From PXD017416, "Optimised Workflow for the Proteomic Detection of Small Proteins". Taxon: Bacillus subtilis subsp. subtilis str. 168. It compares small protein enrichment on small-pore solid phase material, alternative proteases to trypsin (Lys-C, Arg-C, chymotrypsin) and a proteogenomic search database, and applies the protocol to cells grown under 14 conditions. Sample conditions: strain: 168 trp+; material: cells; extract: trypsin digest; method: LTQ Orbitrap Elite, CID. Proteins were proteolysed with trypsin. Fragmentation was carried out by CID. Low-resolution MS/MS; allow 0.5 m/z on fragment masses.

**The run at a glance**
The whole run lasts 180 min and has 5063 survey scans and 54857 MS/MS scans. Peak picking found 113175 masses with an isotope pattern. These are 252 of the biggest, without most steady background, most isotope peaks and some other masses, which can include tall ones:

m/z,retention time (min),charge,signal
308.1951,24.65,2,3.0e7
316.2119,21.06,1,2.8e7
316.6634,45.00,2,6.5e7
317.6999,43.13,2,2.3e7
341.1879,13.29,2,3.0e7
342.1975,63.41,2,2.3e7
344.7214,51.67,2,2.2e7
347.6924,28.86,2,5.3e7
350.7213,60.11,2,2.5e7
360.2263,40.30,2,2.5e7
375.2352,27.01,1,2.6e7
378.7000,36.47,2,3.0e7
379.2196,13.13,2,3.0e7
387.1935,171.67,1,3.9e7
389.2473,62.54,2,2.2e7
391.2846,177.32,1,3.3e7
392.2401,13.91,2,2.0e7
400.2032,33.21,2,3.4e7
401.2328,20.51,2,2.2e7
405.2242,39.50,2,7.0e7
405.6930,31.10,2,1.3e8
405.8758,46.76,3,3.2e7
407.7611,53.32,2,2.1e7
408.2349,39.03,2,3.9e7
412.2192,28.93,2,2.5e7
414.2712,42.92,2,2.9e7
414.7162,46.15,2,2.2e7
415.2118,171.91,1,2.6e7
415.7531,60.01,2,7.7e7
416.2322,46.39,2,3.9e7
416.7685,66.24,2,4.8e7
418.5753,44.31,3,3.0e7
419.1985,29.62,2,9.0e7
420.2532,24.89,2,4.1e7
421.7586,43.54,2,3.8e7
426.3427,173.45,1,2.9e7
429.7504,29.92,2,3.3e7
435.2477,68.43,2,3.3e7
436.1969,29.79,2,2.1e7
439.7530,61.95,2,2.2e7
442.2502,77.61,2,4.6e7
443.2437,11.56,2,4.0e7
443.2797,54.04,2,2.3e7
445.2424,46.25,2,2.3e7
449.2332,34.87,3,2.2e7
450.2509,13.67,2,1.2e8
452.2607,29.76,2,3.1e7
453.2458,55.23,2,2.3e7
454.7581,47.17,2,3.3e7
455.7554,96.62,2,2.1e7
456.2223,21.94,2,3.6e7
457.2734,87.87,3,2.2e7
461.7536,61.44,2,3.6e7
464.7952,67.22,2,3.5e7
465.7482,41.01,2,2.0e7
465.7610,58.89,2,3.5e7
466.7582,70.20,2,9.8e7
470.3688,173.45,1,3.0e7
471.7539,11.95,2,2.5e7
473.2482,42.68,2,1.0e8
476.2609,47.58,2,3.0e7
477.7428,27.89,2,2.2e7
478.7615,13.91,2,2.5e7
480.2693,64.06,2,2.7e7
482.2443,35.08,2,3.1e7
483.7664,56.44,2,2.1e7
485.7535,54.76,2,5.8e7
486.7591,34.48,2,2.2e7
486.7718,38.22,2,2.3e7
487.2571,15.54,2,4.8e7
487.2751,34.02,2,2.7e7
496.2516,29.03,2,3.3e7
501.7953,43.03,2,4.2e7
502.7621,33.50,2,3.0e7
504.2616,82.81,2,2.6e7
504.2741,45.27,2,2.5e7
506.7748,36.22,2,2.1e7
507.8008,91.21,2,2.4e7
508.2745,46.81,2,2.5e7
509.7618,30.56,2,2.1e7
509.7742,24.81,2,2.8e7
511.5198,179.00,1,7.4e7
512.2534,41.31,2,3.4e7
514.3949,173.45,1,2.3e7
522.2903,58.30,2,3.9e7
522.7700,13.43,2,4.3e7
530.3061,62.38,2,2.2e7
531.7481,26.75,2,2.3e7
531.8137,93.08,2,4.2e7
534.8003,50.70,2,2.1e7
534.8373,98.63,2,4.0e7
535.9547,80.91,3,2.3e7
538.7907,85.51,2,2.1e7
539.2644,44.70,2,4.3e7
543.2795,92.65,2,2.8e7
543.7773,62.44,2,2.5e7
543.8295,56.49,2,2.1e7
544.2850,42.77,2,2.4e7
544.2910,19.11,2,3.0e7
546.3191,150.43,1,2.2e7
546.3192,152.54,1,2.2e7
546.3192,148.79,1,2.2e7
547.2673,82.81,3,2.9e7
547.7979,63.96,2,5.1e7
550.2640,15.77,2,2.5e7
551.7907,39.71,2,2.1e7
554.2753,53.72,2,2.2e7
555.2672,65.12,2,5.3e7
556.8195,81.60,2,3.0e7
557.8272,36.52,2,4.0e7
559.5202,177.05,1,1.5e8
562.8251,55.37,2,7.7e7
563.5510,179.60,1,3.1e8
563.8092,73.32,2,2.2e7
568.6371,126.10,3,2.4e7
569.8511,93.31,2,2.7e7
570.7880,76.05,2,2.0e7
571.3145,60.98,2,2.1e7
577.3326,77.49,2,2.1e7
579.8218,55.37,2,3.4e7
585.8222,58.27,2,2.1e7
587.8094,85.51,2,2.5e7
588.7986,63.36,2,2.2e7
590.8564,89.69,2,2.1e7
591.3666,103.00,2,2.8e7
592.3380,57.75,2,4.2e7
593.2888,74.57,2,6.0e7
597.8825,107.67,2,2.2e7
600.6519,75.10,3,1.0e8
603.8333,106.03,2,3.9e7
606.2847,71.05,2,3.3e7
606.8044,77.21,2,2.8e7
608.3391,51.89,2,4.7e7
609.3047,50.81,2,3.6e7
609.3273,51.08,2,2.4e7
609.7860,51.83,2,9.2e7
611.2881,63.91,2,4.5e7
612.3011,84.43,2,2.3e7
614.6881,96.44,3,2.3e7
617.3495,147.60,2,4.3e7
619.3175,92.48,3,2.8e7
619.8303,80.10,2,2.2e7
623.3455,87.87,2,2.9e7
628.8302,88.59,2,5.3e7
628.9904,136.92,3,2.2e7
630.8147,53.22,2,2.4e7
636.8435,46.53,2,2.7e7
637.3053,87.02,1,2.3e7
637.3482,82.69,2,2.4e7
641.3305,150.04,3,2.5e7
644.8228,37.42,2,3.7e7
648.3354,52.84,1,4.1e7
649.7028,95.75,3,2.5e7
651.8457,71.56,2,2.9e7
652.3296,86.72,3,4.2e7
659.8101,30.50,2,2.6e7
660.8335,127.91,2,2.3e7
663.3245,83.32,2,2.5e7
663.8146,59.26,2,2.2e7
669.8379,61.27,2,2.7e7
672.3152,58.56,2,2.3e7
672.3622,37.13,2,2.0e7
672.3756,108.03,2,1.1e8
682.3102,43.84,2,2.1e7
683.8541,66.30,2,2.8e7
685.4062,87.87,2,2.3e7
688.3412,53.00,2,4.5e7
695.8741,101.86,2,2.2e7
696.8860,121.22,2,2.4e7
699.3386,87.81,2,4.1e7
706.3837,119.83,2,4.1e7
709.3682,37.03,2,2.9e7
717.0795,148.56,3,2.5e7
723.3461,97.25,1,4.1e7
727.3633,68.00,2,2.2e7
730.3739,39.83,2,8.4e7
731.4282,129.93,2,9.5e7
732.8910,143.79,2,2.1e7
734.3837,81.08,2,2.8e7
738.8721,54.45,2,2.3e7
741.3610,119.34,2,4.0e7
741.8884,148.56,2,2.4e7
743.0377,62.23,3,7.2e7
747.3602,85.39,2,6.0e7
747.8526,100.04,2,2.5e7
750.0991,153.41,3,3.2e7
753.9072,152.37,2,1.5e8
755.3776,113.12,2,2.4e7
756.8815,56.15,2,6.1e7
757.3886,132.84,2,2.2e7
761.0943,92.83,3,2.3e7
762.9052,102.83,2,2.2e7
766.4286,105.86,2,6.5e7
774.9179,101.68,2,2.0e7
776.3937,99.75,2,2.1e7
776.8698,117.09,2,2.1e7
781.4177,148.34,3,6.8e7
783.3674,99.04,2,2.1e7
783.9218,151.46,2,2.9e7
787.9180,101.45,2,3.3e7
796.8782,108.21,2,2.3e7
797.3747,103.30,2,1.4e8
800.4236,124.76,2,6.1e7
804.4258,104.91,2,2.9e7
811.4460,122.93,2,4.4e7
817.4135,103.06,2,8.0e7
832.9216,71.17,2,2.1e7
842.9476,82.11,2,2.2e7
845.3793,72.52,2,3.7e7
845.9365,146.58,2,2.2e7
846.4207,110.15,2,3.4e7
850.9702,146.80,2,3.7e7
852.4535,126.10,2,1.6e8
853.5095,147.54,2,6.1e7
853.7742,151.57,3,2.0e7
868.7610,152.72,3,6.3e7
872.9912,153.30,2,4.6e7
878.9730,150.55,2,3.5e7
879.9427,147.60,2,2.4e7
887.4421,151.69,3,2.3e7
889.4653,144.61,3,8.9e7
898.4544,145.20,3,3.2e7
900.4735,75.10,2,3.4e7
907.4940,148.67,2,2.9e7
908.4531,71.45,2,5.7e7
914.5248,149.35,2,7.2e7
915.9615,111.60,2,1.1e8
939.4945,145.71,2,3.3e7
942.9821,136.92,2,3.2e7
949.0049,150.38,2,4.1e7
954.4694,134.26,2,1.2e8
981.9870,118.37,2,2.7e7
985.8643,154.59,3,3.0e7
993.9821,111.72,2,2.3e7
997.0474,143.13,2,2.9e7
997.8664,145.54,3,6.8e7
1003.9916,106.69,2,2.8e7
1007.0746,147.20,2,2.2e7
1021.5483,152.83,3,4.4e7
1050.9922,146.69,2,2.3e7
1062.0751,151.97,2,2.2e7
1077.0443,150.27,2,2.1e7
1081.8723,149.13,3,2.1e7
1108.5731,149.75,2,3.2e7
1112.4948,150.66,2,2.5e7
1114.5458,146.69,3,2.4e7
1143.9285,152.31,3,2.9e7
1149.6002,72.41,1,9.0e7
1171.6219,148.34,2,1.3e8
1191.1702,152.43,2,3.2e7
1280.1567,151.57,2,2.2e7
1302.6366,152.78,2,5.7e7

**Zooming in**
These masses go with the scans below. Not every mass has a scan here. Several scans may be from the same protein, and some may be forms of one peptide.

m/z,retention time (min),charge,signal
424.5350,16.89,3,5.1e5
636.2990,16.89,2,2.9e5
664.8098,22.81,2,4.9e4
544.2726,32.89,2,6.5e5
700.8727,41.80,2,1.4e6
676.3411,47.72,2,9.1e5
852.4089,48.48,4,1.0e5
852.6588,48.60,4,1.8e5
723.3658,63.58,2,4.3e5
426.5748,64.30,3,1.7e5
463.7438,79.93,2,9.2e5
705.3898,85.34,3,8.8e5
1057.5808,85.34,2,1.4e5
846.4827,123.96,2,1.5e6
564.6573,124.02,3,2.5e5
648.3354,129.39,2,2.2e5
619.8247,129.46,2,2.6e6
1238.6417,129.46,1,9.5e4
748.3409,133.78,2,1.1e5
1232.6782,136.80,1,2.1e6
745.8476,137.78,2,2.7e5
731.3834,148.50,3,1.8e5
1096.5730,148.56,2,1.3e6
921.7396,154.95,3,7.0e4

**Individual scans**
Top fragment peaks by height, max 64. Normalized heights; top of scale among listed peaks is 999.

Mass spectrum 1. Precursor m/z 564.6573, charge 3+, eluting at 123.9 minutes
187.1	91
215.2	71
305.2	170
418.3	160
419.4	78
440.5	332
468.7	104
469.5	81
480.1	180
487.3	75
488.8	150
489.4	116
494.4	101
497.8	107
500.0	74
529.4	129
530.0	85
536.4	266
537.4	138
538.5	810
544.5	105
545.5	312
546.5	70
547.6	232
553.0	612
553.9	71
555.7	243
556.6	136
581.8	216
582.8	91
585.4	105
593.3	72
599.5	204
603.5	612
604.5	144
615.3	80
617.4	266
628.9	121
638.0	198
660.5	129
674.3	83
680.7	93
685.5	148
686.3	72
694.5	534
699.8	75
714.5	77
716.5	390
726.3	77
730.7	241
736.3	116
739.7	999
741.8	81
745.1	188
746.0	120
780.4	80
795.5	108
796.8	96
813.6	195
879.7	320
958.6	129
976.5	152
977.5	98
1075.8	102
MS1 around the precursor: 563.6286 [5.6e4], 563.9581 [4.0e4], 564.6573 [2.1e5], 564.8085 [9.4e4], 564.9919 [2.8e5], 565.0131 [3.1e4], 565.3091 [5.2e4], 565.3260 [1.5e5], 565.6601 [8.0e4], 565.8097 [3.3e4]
Peak assignments:
305.2 → y3 +TGK
418.3 → y4 +L
489.4 → y5 +A
603.5 → y6 +N
716.5 → y7 +L
879.7 → y8 +Y
440.5 → y8++
538.5 → y10++ +PV
739.7 → y14++
215.2 → b2 +TL
617.4 → b6
714.5 → b7 +P
813.6 → b8 +V
976.5 → b9 +Y
488.8 → b9++
545.5 → b10++ +L
638.0 → b12++ +NA
694.5 → b13++ +L
745.1 → b14++ +T
585.4 → y6-H2O
529.4 → y10-H2O++
487.3 → b5-NH3
795.5 → b8-H2O
958.6 → b9-H2O
536.4 → b10-H2O++
593.3 → b11-H2O++
628.9 → b12-H2O++
685.5 → b13-H2O++
187.1 → y2-NH3 or a2
604.5 → y6 13C
977.5 → b9 13C
What it could be: {"TLTSTLPVYLNALTGK": "very strong"}

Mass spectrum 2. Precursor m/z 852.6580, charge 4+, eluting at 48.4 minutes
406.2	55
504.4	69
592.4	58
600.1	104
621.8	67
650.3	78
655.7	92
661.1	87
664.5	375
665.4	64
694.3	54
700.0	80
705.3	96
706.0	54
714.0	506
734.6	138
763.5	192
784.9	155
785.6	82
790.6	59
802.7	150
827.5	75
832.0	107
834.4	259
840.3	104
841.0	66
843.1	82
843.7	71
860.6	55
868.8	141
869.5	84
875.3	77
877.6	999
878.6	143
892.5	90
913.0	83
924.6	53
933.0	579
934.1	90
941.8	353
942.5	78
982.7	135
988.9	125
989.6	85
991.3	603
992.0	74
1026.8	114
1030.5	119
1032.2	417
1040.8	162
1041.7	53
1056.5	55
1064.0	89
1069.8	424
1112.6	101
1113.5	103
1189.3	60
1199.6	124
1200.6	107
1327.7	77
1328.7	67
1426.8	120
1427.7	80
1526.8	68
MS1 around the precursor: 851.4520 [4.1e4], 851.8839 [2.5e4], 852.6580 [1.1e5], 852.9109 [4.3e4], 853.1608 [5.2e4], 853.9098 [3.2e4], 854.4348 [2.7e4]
Peak assignments:
504.4 → y4
1030.5 → y9
734.6 → y13++
784.9 → y14++ +T
877.6 → y16++ +GQ
941.8 → y17++ +Q
991.3 → y18++ +V
1040.8 → y19++ +V
694.3 → y19+++
875.3 → y23+++
913.0 → y24+++ +L
988.9 → y26+++ +NN
1032.2 → y27+++ +E
600.1 → b10++
1327.7 → b11 +E
664.5 → b11++
1426.8 → b12 +V
714.0 → b12++
763.5 → b13++ +V
827.5 → b14++ +Q
1056.5 → b19++
1189.3 → b21++ +HQ
1069.8 → y28+++ or b9
1328.7 → b11 13C
1427.7 → b12 13C
What it could be: {"AEIENNLEREEVVQGQTTAHQPQEGDDNKK with an M+1 precursor": "weak", "AEIEN(deam)NLEREEVVQGQTTAHQPQEGDDNKK": "very weak", "AEIENN(deam)LEREEVVQGQTTAHQPQEGDDNKK": "very weak"}

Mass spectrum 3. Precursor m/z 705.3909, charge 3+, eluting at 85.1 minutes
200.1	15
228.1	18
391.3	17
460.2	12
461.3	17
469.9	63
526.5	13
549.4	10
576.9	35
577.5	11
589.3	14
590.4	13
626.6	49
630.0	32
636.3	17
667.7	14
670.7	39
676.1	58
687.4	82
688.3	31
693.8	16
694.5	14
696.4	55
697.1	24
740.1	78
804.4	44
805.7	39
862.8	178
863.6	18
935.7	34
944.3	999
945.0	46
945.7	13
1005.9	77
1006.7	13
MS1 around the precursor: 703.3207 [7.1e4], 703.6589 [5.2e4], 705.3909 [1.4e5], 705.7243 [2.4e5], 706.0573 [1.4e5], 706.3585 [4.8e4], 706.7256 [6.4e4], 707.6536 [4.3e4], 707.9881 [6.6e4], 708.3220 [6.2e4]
Peak assignments:
469.9 → y8++
576.9 → y10++ +TI
676.1 → y12++ +VV
740.1 → y13++ +Q
805.7 → y14++ +M
944.3 → y16++ +YN
630.0 → y16+++
687.4 → b12++
862.8 → y15++ or b15-H2O++
What it could be: {"NIYNMQVVTIPTNRPVVR": "very strong"}

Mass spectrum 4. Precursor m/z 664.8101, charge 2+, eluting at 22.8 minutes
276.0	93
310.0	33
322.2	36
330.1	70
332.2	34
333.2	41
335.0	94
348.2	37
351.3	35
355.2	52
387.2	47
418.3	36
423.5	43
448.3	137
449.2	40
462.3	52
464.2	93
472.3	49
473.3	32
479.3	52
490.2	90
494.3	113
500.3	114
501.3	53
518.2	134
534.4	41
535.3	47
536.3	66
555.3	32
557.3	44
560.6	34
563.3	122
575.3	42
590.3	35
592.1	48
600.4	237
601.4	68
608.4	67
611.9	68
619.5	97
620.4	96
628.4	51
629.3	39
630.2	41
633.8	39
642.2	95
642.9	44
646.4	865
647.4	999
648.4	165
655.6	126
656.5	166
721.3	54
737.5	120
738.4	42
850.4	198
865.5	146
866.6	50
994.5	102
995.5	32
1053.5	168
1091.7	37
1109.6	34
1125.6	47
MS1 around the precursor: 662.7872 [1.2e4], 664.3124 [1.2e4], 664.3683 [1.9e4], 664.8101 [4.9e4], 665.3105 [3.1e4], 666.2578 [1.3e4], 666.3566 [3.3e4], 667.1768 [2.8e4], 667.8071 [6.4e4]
Peak assignments:
351.3 → y3 +FGK
479.3 → y4 +Q
608.4 → y5 +E
737.5 → y6 +E
865.5 → y7 +K
994.5 → y8 +E
464.2 → b3 +(cam)-YNE
721.3 → b5 +KE
850.4 → b6 +E
1125.6 → b8 +QF
563.3 → b8++
333.2 → y3-H2O
462.3 → y4-NH3
590.3 → y5-H2O
575.3 → b4-NH3
738.4 → y6 13C
866.6 → y7 13C
995.5 → y8 13C
What it could be: {"(cam)-YNEKEEQFGK": "moderate"}

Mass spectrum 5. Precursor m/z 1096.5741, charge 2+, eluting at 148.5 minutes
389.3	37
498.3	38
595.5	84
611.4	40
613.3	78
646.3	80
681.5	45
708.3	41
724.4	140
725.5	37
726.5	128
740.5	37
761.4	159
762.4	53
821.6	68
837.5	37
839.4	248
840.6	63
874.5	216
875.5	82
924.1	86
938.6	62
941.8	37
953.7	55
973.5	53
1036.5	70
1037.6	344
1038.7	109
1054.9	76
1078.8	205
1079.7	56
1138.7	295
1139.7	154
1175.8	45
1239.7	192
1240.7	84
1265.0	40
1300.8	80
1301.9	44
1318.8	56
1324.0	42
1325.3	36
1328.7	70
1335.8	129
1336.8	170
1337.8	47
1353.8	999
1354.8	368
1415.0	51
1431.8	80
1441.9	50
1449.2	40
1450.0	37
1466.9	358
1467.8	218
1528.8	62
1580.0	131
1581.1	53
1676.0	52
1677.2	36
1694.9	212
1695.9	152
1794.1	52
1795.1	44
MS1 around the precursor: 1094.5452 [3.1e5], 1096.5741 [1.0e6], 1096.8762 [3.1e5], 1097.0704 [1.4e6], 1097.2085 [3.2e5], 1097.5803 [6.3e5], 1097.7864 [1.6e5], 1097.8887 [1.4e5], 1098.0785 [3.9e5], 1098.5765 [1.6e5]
Peak assignments:
389.3 → y3 +LEK
646.3 → y6 +EGA
761.4 → y7 +D
874.5 → y8 +L
1037.6 → y9 +Y
1138.7 → y10 +T
1239.7 → y11 +T
1353.8 → y12 +N
1466.9 → y13 +I
1580.0 → y14 +L
1694.9 → y15 +D
1794.1 → y16 +V
498.3 → b5
613.3 → b6 +D
726.5 → b7 +L
839.4 → b8 +I
953.7 → b9 +N
1318.8 → b12 +TTY
1431.8 → b13 +L
1676.0 → b15 +DE
611.4 → y11-H2O++
1335.8 → y12-H2O
595.5 → b6-H2O
708.3 → b7-H2O
821.6 → b8-H2O
1300.8 → b12-H2O
1415.0 → b13-NH3
762.4 → y7 13C
840.6 → b8 13C
875.5 → y8 13C
1038.7 → y9 13C
1139.7 → y10 13C
1240.7 → y11 13C
1301.9 → b12-H2O 13C
1354.8 → y12 13C
1467.8 → y13 13C
1581.1 → y14 13C
1695.9 → y15 13C
1795.1 → y16 13C
What it could be: {"LDGLVDLINTTYLDEGALEK": "very strong"}

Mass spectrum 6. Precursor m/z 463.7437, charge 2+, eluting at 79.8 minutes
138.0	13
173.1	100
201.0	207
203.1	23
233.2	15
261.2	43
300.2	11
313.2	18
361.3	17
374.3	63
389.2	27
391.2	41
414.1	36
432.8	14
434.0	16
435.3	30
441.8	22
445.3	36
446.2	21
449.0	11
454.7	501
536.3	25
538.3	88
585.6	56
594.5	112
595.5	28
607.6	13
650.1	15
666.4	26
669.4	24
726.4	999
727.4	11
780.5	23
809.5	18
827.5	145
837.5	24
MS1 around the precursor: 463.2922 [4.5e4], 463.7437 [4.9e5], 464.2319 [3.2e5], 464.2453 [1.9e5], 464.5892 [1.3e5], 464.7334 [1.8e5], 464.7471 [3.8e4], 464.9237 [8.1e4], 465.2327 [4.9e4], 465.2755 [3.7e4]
Peak assignments:
391.2 → y3 +PFK
538.3 → y4 +F
669.4 → y5 +M
726.4 → y6 +G
827.5 → y7 +T
201.0 → b2 +VT
389.2 → b4 +GM
536.3 → b5 +F
780.5 → b7 +PF
374.3 → y3-NH3
173.1 → a2
454.7 → p-H2O++
727.4 → y6 13C
What it could be: {"VTGMFPFK": "very strong"}

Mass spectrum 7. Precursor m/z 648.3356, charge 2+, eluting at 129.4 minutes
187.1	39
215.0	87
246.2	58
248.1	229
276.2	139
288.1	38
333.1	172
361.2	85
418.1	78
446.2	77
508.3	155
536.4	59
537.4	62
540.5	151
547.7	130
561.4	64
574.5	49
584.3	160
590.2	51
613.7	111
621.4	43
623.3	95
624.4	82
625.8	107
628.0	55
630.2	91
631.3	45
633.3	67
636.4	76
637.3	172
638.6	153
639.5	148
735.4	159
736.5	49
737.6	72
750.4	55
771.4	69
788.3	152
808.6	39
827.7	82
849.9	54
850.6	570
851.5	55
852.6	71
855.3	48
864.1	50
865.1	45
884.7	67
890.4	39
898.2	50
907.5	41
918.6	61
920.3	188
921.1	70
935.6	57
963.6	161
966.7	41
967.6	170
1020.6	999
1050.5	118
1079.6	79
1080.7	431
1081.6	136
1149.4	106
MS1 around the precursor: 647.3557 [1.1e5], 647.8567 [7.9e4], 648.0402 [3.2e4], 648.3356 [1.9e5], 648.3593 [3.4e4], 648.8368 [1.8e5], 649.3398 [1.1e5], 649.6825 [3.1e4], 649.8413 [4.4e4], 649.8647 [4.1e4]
Peak assignments:
246.2 → y2 +VK
361.2 → y3 +D
508.3 → y4 +F
621.4 → y5 +L
735.4 → y6 +N
850.6 → y7 +D
963.6 → y8 +I
1020.6 → y9 +G
584.3 → y10++ +F
276.2 → b2 +(cam)-AF
333.1 → b3 +G
446.2 → b4 +I
561.4 → b5 +D
788.3 → b7 +NL
935.6 → b8 +F
1050.5 → b9 +D
771.4 → b7-NH3
248.1 → a2
907.5 → a8
736.5 → y6 13C
851.5 → y7 13C
What it could be: {"(cam)-AFGIDNLFDVK": "strong"}

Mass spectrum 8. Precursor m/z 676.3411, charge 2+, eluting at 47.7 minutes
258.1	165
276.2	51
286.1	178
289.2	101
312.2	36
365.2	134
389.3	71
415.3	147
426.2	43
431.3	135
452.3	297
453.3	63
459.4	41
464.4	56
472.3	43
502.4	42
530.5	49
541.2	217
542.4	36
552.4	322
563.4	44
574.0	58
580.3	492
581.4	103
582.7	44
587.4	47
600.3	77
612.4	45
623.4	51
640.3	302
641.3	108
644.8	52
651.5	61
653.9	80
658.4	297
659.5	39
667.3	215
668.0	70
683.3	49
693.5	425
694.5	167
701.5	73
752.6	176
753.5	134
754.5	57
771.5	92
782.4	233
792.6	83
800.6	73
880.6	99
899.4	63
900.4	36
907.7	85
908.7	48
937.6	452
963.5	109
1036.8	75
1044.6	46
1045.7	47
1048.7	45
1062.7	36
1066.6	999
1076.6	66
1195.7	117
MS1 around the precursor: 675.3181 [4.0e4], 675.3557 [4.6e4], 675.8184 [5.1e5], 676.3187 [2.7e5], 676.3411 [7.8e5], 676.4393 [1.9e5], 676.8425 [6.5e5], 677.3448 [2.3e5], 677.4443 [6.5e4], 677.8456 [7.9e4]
Peak assignments:
276.2 → y2 +EK
389.3 → y3 +I
552.4 → y4 +Y
651.5 → y5 +V
752.6 → y6 +T
880.6 → y7 +Q
937.6 → y8 +G
1066.6 → y9 +E
1195.7 → y10 +E
286.1 → b2 +(cam)-VE
415.3 → b3 +E
472.3 → b4 +G
600.3 → b5 +Q
701.5 → b6 +T
800.6 → b7 +V
963.5 → b8 +Y
1076.6 → b9 +I
683.3 → b6-H2O
782.4 → b7-H2O
258.1 → a2 or y2-H2O
667.3 → p-H2O++
What it could be: {"(cam)-VEEGQTVYIEK": "strong"}

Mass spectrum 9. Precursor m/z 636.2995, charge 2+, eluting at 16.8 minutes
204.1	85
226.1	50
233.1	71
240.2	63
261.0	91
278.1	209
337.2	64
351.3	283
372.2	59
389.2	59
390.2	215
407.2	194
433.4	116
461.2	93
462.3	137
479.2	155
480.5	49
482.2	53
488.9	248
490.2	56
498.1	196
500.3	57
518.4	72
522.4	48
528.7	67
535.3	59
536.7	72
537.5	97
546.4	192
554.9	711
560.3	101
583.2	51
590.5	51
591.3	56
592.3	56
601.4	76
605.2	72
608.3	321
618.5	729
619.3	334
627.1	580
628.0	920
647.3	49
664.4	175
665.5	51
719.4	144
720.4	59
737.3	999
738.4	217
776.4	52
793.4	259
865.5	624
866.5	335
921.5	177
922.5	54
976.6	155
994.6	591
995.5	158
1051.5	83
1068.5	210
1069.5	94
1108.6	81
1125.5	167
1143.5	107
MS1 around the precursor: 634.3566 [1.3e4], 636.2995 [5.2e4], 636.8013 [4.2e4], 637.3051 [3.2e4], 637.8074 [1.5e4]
Peak assignments:
204.1 → y2 +GK
351.3 → y3 +F
479.2 → y4 +Q
608.3 → y5 +E
737.3 → y6 +E
865.5 → y7 +K
433.4 → y7++
994.6 → y8 +E
498.1 → y8++
1108.6 → y9 +N
554.9 → y9++
278.1 → b2 +YN
407.2 → b3 +E
535.3 → b4 +K
664.4 → b5 +E
793.4 → b6 +E
921.5 → b7 +Q
1068.5 → b8 +F
1125.5 → b9 +G
462.3 → y4-NH3
591.3 → y5-NH3
719.4 → y6-H2O
488.9 → y8-H2O++
261.0 → b2-NH3
389.2 → b3-H2O
390.2 → b3-NH3
518.4 → b4-NH3
647.3 → b5-NH3
776.4 → b6-NH3
1051.5 → b8-NH3
461.2 → y4-H2O or b7++
627.1 → p-H2O++
665.5 → b5 13C
738.4 → y6 13C
866.5 → y7 13C
922.5 → b7 13C
995.5 → y8 13C
1069.5 → b8 13C
What it could be: {"YNEKEEQFGK": "very strong"}

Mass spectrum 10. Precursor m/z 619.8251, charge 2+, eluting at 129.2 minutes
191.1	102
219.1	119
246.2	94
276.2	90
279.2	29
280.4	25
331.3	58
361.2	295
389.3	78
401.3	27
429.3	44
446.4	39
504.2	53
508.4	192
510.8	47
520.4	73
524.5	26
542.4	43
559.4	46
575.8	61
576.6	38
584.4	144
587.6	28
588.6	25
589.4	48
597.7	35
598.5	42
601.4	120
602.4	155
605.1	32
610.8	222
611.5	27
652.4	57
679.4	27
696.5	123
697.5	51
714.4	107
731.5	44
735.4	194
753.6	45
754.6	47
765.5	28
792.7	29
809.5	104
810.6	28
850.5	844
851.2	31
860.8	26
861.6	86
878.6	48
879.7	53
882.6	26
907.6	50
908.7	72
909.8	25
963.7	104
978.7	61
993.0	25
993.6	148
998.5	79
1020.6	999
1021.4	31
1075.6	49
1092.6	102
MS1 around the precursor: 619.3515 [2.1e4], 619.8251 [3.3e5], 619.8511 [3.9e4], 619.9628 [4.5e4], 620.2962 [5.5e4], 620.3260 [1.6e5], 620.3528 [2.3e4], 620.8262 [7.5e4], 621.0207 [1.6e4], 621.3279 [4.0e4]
Relative to scan 7, this peptide measures about 57.02 Da lighter. The peaks in common include that scan's y2, y3, y4, y6, y7, y8, y9 and y10++. Shifted by that mass: scan 7's b2 to 219.1, b3 to 276.2, b4 to 389.3, b5 to 504.2, b7 to 731.5.
Peak assignments:
246.2 → y2 +VK
361.2 → y3 +D
508.4 → y4 +F
735.4 → y6 +NL
850.5 → y7 +D
963.7 → y8 +I
1020.6 → y9 +G
584.4 → y10++ +F
219.1 → b2 +AF
276.2 → b3 +G
389.3 → b4 +I
504.2 → b5 +D
731.5 → b7 +NL
878.6 → b8 +F
993.6 → b9 +D
1092.6 → b10 +V
714.4 → b7-NH3
1075.6 → b10-NH3
191.1 → a2
610.8 → p-H2O++
What it could be: {"AFGIDNLFDVK": "very strong"}

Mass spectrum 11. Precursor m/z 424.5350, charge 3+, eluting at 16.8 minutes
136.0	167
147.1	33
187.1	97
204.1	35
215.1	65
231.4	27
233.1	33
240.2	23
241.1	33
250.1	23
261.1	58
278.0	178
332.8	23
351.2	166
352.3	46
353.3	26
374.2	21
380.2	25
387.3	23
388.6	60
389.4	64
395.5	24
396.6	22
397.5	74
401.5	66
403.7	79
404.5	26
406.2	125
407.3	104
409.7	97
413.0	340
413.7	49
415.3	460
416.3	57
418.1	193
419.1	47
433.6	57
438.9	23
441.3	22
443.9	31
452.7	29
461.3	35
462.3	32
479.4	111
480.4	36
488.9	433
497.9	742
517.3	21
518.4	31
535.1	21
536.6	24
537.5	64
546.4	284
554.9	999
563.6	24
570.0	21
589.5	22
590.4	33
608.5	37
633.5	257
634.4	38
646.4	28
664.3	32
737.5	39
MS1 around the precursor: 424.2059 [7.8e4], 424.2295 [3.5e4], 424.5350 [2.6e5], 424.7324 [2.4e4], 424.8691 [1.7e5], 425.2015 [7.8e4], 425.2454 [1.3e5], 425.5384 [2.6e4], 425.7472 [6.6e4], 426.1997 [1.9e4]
The same neutral mass as scan 9, at another charge and at about the same time. Recurring here: scan 9's b5, y2, y3, y4, y5, y6, y8++ and y9++.
Peak assignments:
147.1 → y1 +K
204.1 → y2 +G
351.2 → y3 +F
479.4 → y4 +Q
608.5 → y5 +E
737.5 → y6 +E
497.9 → y8++ +EK
554.9 → y9++ +N
278.0 → b2 +YN
664.3 → b5 +EKE
187.1 → y2-NH3
488.9 → y8-H2O++
136.0 → Imm-Y
352.3 → y3 13C
480.4 → y4 13C
What it could be: {"YNEKEEQFGK": "very strong"}

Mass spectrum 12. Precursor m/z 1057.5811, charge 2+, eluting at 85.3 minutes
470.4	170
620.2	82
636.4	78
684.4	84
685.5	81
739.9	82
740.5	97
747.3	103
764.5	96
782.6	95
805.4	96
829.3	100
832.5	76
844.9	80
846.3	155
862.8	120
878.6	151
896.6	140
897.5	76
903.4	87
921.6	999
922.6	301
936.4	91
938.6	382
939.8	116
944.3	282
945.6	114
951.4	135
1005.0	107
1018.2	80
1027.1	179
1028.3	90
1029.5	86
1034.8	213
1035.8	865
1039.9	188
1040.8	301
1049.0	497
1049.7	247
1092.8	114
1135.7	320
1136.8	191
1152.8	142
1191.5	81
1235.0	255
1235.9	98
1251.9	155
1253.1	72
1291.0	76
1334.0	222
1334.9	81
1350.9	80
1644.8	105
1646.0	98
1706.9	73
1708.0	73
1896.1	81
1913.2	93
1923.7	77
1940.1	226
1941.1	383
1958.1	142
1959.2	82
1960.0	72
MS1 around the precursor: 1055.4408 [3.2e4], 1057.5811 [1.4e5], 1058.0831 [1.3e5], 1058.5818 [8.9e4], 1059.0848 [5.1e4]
Peak assignments:
470.4 → y4
740.5 → y6 +NR
938.6 → y8 +PT
1152.8 → y10 +TI
1251.9 → y11 +V
1350.9 → y12 +V
739.9 → y13++ +Q
636.4 → b5
764.5 → b6 +Q
1644.8 → b14
1940.1 → b17 +PVV
1135.7 → y10-NH3
1706.9 → y15-NH3
747.3 → b6-NH3
846.3 → b7-NH3
945.6 → b8-NH3
1049.0 → p-H2O++
939.8 → y8 13C
1136.8 → y10-NH3 13C
1253.1 → y11 13C
1646.0 → b14 13C
1708.0 → y15-NH3 13C
What it could be: {"NIYNMQVVTIPTNRPVVR": "very strong"}

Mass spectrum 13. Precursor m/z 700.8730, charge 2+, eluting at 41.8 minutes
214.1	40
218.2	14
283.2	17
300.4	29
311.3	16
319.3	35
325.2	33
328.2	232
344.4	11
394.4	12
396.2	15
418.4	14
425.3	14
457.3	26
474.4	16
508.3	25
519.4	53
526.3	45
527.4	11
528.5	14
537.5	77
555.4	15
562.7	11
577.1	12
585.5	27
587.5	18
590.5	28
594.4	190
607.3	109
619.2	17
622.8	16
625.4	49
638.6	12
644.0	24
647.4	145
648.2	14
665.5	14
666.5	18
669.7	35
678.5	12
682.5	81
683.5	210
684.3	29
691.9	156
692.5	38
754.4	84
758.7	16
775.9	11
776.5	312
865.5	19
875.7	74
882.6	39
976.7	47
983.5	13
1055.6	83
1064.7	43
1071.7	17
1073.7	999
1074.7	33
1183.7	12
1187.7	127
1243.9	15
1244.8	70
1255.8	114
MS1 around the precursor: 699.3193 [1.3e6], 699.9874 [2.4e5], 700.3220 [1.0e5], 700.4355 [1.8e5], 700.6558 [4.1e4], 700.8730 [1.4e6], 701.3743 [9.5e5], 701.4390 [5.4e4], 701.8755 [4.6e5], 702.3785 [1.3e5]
Peak assignments:
319.3 → y3 +TAK
418.4 → y4 +V
519.4 → y5 +T
590.5 → y6 +A
647.4 → y7 +G
776.5 → y8 +E
875.7 → y9 +V
976.7 → y10 +T
1073.7 → y11 +P
537.5 → y11++
1187.7 → y12 +N
594.4 → y12++
1244.8 → y13 +G
214.1 → b2 +(cam)-VG
328.2 → b3 +N
526.3 → b5 +PT
625.4 → b6 +V
754.4 → b7 +E
882.6 → b9 +GA
1183.7 → b12 +TVT
1055.6 → y11-H2O
585.5 → y12-H2O++
508.3 → b5-H2O
1064.7 → b11-H2O
300.4 → a3
691.9 → p-H2O++
527.4 → b5 13C
1074.7 → y11 13C
What it could be: {"(cam)-VGNPTVEGATVTAK": "strong"}

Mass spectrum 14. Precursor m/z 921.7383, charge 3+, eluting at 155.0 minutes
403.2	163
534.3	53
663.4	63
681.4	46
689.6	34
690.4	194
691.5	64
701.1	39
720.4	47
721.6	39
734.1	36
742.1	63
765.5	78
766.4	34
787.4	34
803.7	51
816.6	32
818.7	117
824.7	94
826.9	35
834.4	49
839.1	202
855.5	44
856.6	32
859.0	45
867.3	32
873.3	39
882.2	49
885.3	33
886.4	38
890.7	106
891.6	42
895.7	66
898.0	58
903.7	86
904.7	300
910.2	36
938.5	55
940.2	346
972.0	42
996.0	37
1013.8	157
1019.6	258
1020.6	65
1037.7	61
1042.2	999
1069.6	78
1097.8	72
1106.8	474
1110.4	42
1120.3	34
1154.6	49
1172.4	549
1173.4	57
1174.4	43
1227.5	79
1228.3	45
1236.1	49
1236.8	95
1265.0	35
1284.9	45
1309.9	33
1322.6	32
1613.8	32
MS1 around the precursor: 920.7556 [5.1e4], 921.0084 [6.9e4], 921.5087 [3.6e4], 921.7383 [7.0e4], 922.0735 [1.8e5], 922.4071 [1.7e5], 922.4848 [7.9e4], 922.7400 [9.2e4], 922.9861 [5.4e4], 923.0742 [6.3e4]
Peak assignments:
690.4 → y6
803.7 → y7 +I
890.7 → y8 +S
1019.6 → y9 +E
701.1 → y12++ +HMI
765.5 → y13++ +E
839.1 → y14++ +F
904.7 → y15++ +M
940.2 → y16++ +A
1013.8 → y17++ +F
1042.2 → y18++ +G
1106.8 → y19++ +E
1172.4 → y20++ +M
1236.1 → y21++ +Q
824.7 → y21+++
681.4 → b5
816.6 → b13++
1037.7 → b17++
818.7 → y21-H2O+++
403.2 → b3-H2O
534.3 → b4-H2O
663.4 → b5-H2O
720.4 → b6-H2O
867.3 → b7-H2O
938.5 → b8-H2O
1069.6 → b9-H2O
691.5 → y6 13C
891.6 → y8 13C
1020.6 → y9 13C
What it could be: {"EYQMEGFAMFEHMIESIEDEVAK": "very strong"}

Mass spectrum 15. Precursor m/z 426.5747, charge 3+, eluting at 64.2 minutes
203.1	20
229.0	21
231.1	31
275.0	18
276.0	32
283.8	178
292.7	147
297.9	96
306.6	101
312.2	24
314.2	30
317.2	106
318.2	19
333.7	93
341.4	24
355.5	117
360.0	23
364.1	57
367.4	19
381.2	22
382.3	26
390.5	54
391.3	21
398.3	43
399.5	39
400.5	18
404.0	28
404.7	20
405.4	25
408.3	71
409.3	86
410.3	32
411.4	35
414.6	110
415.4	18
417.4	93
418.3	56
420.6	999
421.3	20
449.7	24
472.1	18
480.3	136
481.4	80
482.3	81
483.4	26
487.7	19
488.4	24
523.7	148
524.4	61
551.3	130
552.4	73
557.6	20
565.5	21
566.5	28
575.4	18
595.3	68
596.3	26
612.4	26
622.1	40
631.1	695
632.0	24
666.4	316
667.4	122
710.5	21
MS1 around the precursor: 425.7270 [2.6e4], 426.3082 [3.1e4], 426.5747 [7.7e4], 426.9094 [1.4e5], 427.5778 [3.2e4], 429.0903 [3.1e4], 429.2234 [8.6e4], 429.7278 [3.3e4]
Peak assignments:
317.2 → y3 +GLK
480.3 → y4 +Y
551.3 → y5 +A
666.4 → y6 +D
333.7 → y6++
612.4 → b5
306.6 → b5++
482.3 → b4-NH3
297.9 → b5-H2O++
355.5 → b6-H2O++
420.6 → p-H2O+++
483.4 → b4-NH3 13C
667.4 → y6 13C
What it could be: {"QKELLDAYGLK": "very strong"}

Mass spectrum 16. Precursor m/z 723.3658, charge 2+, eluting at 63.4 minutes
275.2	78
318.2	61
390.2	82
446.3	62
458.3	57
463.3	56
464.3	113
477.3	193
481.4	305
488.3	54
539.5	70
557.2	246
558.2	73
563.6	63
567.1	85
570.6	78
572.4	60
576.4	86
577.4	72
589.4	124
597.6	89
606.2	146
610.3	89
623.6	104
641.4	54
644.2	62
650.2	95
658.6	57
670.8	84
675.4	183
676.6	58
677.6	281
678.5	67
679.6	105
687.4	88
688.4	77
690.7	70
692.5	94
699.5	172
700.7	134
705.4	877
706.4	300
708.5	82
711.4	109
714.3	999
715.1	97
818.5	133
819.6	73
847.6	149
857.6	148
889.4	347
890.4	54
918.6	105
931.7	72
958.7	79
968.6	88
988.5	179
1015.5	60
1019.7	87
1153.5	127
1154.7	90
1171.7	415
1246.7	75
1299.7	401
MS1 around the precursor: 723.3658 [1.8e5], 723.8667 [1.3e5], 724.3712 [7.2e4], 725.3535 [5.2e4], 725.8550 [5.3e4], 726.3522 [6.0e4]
Peak assignments:
275.2 → y2 +QQ
488.3 → y5 +GGV
589.4 → y6 +T
889.4 → y9 +GNE
988.5 → y10 +V
458.3 → b5
557.2 → b6 +V
857.6 → b9 +GNE
958.7 → b10 +T
1015.5 → b11 +G
1171.7 → b13 +GV
1299.7 → b14 +Q
572.4 → y6-NH3
539.5 → b6-H2O
711.4 → b8-NH3
1153.5 → b13-H2O
714.3 → p-H2O++
558.2 → b6 13C
890.4 → y9 13C
What it could be: {"IGSSLVGNETGGVQQ": "very strong"}

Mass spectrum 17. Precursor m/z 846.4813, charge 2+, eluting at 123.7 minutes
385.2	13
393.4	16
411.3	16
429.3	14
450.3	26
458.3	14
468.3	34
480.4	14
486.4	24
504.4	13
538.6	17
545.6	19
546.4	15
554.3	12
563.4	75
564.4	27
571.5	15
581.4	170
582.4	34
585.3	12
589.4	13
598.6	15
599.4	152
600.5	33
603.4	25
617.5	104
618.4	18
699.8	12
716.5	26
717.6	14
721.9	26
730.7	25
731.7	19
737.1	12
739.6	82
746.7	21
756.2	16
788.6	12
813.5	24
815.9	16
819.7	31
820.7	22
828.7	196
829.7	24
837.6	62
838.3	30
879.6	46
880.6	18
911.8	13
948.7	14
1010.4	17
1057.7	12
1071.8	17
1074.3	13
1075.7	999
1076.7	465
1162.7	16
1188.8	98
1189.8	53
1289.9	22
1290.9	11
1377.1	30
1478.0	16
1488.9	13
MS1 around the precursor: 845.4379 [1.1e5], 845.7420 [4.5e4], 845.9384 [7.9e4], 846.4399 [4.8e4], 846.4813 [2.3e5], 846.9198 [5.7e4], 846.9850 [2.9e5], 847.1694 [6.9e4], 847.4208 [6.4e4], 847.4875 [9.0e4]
Same neutral mass as scan 1, in a different charge state and at about the same time. Shared peaks include scan 1's b6, b8, y6, y7, y8 and y14++.
Peak assignments:
603.4 → y6
716.5 → y7 +L
879.6 → y8 +Y
1075.7 → y10 +PV
1188.8 → y11 +L
1289.9 → y12 +T
739.6 → y14++ +TS
617.5 → b6
813.5 → b8 +PV
1488.9 → b14
730.7 → y14-H2O++
486.4 → b5-H2O
599.4 → b6-H2O
837.6 → p-H2O++
618.4 → b6 13C
717.6 → y7 13C
880.6 → y8 13C
1076.7 → y10 13C
1189.8 → y11 13C
1290.9 → y12 13C
What it could be: {"TLTSTLPVYLNALTGK": "very strong"}

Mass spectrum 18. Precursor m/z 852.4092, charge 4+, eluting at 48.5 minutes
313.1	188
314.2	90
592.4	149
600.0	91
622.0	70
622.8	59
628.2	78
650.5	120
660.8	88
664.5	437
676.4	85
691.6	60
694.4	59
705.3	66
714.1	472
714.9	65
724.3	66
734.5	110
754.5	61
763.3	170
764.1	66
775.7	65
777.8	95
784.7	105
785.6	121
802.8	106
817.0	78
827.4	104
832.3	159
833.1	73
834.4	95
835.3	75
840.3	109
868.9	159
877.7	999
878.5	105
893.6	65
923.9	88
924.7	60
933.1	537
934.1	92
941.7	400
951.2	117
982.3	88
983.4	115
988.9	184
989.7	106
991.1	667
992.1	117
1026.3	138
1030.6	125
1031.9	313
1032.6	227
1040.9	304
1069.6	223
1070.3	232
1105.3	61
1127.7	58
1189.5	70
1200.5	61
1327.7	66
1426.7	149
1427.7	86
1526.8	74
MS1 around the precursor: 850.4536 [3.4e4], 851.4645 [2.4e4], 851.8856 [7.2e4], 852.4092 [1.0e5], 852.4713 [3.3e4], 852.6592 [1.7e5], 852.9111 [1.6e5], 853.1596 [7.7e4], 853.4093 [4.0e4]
Peak assignments:
676.4 → y6
1030.6 → y9 +PQE
734.5 → y13++
877.7 → y16++ +GQT
941.7 → y17++ +Q
628.2 → y17+++
991.1 → y18++ +V
1040.9 → y19++ +V
1105.3 → y20++ +E
832.3 → y22+++ +RE
988.9 → y26+++
1031.9 → y27+++ +E
1069.6 → b9
600.0 → b10++ +E
1327.7 → b11 +E
664.5 → b11++
1426.7 → b12 +V
714.1 → b12++
763.3 → b13++ +V
827.4 → b14++ +Q
1189.5 → b21++
1427.7 → b12 13C
What it could be: {"AEIENNLEREEVVQGQTTAHQPQEGDDNKK": "very strong"}

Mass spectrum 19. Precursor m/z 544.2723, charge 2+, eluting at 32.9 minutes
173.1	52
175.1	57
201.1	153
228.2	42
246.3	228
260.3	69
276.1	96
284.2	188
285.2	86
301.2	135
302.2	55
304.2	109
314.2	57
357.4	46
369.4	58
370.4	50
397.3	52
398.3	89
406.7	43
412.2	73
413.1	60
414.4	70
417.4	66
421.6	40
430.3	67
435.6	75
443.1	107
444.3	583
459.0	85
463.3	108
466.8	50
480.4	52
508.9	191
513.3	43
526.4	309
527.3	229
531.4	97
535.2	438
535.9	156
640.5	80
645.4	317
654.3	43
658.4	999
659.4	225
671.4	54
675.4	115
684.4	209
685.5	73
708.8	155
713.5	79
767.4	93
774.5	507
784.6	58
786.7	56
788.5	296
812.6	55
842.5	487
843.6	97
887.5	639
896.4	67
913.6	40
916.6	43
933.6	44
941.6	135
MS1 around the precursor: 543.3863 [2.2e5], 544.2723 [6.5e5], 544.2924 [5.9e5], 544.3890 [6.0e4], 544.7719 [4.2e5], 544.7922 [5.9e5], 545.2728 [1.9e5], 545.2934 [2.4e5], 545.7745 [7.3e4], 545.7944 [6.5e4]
Peak assignments:
175.1 → y1 +R
304.2 → y2 +E
417.4 → y3 +L
531.4 → y4 +N
645.4 → y5 +N
774.5 → y6 +E
887.5 → y7 +I
444.3 → y7++
508.9 → y8++ +E
201.1 → b2 +AE
314.2 → b3 +I
443.1 → b4 +E
671.4 → b6 +NN
784.6 → b7 +L
913.6 → b8 +E
513.3 → y4-H2O
654.3 → b6-NH3
767.4 → b7-NH3
896.4 → b8-NH3
173.1 → a2
535.2 → p-H2O++
What it could be: {"AEIENNLER": "very strong"}

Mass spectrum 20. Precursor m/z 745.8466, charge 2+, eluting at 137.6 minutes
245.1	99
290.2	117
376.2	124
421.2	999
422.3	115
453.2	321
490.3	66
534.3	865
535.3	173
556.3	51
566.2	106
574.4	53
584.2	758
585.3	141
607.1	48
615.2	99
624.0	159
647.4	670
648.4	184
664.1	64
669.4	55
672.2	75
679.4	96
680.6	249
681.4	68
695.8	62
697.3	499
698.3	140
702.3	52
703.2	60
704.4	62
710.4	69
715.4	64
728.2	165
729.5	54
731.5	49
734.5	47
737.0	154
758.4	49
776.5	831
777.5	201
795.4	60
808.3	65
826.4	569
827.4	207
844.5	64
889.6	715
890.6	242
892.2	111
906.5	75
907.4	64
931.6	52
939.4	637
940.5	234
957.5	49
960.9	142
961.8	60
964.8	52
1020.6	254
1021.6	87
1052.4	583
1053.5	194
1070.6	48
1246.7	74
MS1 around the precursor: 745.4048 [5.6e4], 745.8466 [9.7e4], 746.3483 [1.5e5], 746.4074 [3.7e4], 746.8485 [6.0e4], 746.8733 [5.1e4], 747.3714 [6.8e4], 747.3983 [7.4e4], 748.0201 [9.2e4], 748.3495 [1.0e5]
Peak assignments:
290.2 → y2 +DR
421.2 → y3 +M
534.3 → y4 +I
647.4 → y5 +L
776.5 → y6 +E
889.6 → y7 +L
1020.6 → y8 +M
715.4 → b6
844.5 → b7 +E
957.5 → b8 +L
1070.6 → b9 +I
758.4 → y6-H2O
1246.7 → y10-H2O
624.0 → y10-H2O++
453.2 → b4-H2O
584.2 → b5-H2O
697.3 → b6-H2O
826.4 → b7-H2O
939.4 → b8-H2O
1052.4 → b9-H2O
737.0 → p-H2O++
422.3 → y3 13C
535.3 → y4 13C
585.3 → b5-H2O 13C
648.4 → y5 13C
698.3 → b6-H2O 13C
777.5 → y6 13C
827.4 → b7-H2O 13C
890.6 → y7 13C
940.5 → b8-H2O 13C
1021.6 → y8 13C
1053.5 → b9-H2O 13C
What it could be: {"EPDEMLELIMDR": "very strong"}

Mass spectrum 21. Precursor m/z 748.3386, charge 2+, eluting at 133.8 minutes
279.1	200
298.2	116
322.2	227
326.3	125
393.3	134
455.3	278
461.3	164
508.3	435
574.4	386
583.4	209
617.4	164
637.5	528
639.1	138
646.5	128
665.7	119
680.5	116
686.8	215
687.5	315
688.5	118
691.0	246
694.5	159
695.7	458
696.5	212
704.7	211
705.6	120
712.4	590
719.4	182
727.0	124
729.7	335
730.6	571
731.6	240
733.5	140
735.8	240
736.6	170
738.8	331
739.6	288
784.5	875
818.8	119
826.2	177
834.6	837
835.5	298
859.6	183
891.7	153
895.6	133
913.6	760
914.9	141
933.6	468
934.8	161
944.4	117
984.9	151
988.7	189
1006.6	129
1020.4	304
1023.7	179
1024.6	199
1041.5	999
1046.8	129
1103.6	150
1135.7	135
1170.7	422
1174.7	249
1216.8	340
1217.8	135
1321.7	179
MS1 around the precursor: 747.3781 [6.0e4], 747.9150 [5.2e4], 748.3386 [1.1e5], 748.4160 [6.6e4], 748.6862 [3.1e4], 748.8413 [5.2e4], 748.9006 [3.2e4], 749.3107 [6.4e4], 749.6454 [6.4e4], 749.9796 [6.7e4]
Peak assignments:
322.2 → y2 +FR
393.3 → y3 +A
508.3 → y4 +D
637.5 → y5 +E
784.5 → y6 +F
913.6 → y7 +E
1041.5 → y8 +Q
1170.7 → y9 +E
326.3 → b3 +(+26)-EGL
455.3 → b4 +E
583.4 → b5 +Q
712.4 → b6 +E
859.6 → b7 +F
988.7 → b8 +E
1103.6 → b9 +D
1174.7 → b10 +A
1321.7 → b11 +F
298.2 → a3
What it could be: {"(+26)-EGLEQEFEDAFR": "strong"}

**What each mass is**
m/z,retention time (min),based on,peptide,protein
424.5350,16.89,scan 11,YNEKEEQFGK,secA
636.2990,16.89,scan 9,YNEKEEQFGK,secA
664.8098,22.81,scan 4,(cam)-YNEKEEQFGK (uncertain),"secA, if the peptide is right"
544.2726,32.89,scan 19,AEIENNLER,secA
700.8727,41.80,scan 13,(cam)-VGNPTVEGATVTAK,rplU
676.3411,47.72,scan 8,(cam)-VEEGQTVYIEK,rplU
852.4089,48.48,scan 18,AEIENNLEREEVVQGQTTAHQPQEGDDNKK,secA
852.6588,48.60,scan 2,AEIENNLEREEVVQGQTTAHQPQEGDDNKK with an M+1 precursor (only a guess),"secA, if the peptide is right"
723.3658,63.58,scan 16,IGSSLVGNETGGVQQ,ylmE
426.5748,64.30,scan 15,QKELLDAYGLK,ybeY
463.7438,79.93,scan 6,VTGMFPFK,secA
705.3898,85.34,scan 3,NIYNMQVVTIPTNRPVVR,secA
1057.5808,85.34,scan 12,NIYNMQVVTIPTNRPVVR,secA
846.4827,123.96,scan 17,TLTSTLPVYLNALTGK,secA
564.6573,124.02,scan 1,TLTSTLPVYLNALTGK,secA
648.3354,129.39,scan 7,(cam)-AFGIDNLFDVK,secA
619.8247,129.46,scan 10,AFGIDNLFDVK,secA
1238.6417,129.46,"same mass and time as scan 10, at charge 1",AFGIDNLFDVK,secA
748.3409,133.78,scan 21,(+26)-EGLEQEFEDAFR,yczJ
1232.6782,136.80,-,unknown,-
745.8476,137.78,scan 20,EPDEMLELIMDR,secA
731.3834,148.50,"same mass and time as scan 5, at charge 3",LDGLVDLINTTYLDEGALEK,secA
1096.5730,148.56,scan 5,LDGLVDLINTTYLDEGALEK,secA
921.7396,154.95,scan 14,EYQMEGFAMFEHMIESIEDEVAK,secA

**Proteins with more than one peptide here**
- Scans 1, 3, 5, 6, 7, 9, 10, 11, 12, 14, 17, 18, 19 and 20: 10 peptides of Protein translocase subunit SecA (secA, P28366). These scans cover residues 76-83, 107-122, 272-282, 383-400, 654-673, 680-691, 696-705, 751-773 and 778-807 of its 841 residues. Scans 2 and 4 may belong here too.
- Scans 8 and 13: 2 peptides of Large ribosomal subunit protein bL21 (rplU, P26908). These scans cover residues 14-24 and 48-61 of its 102 residues.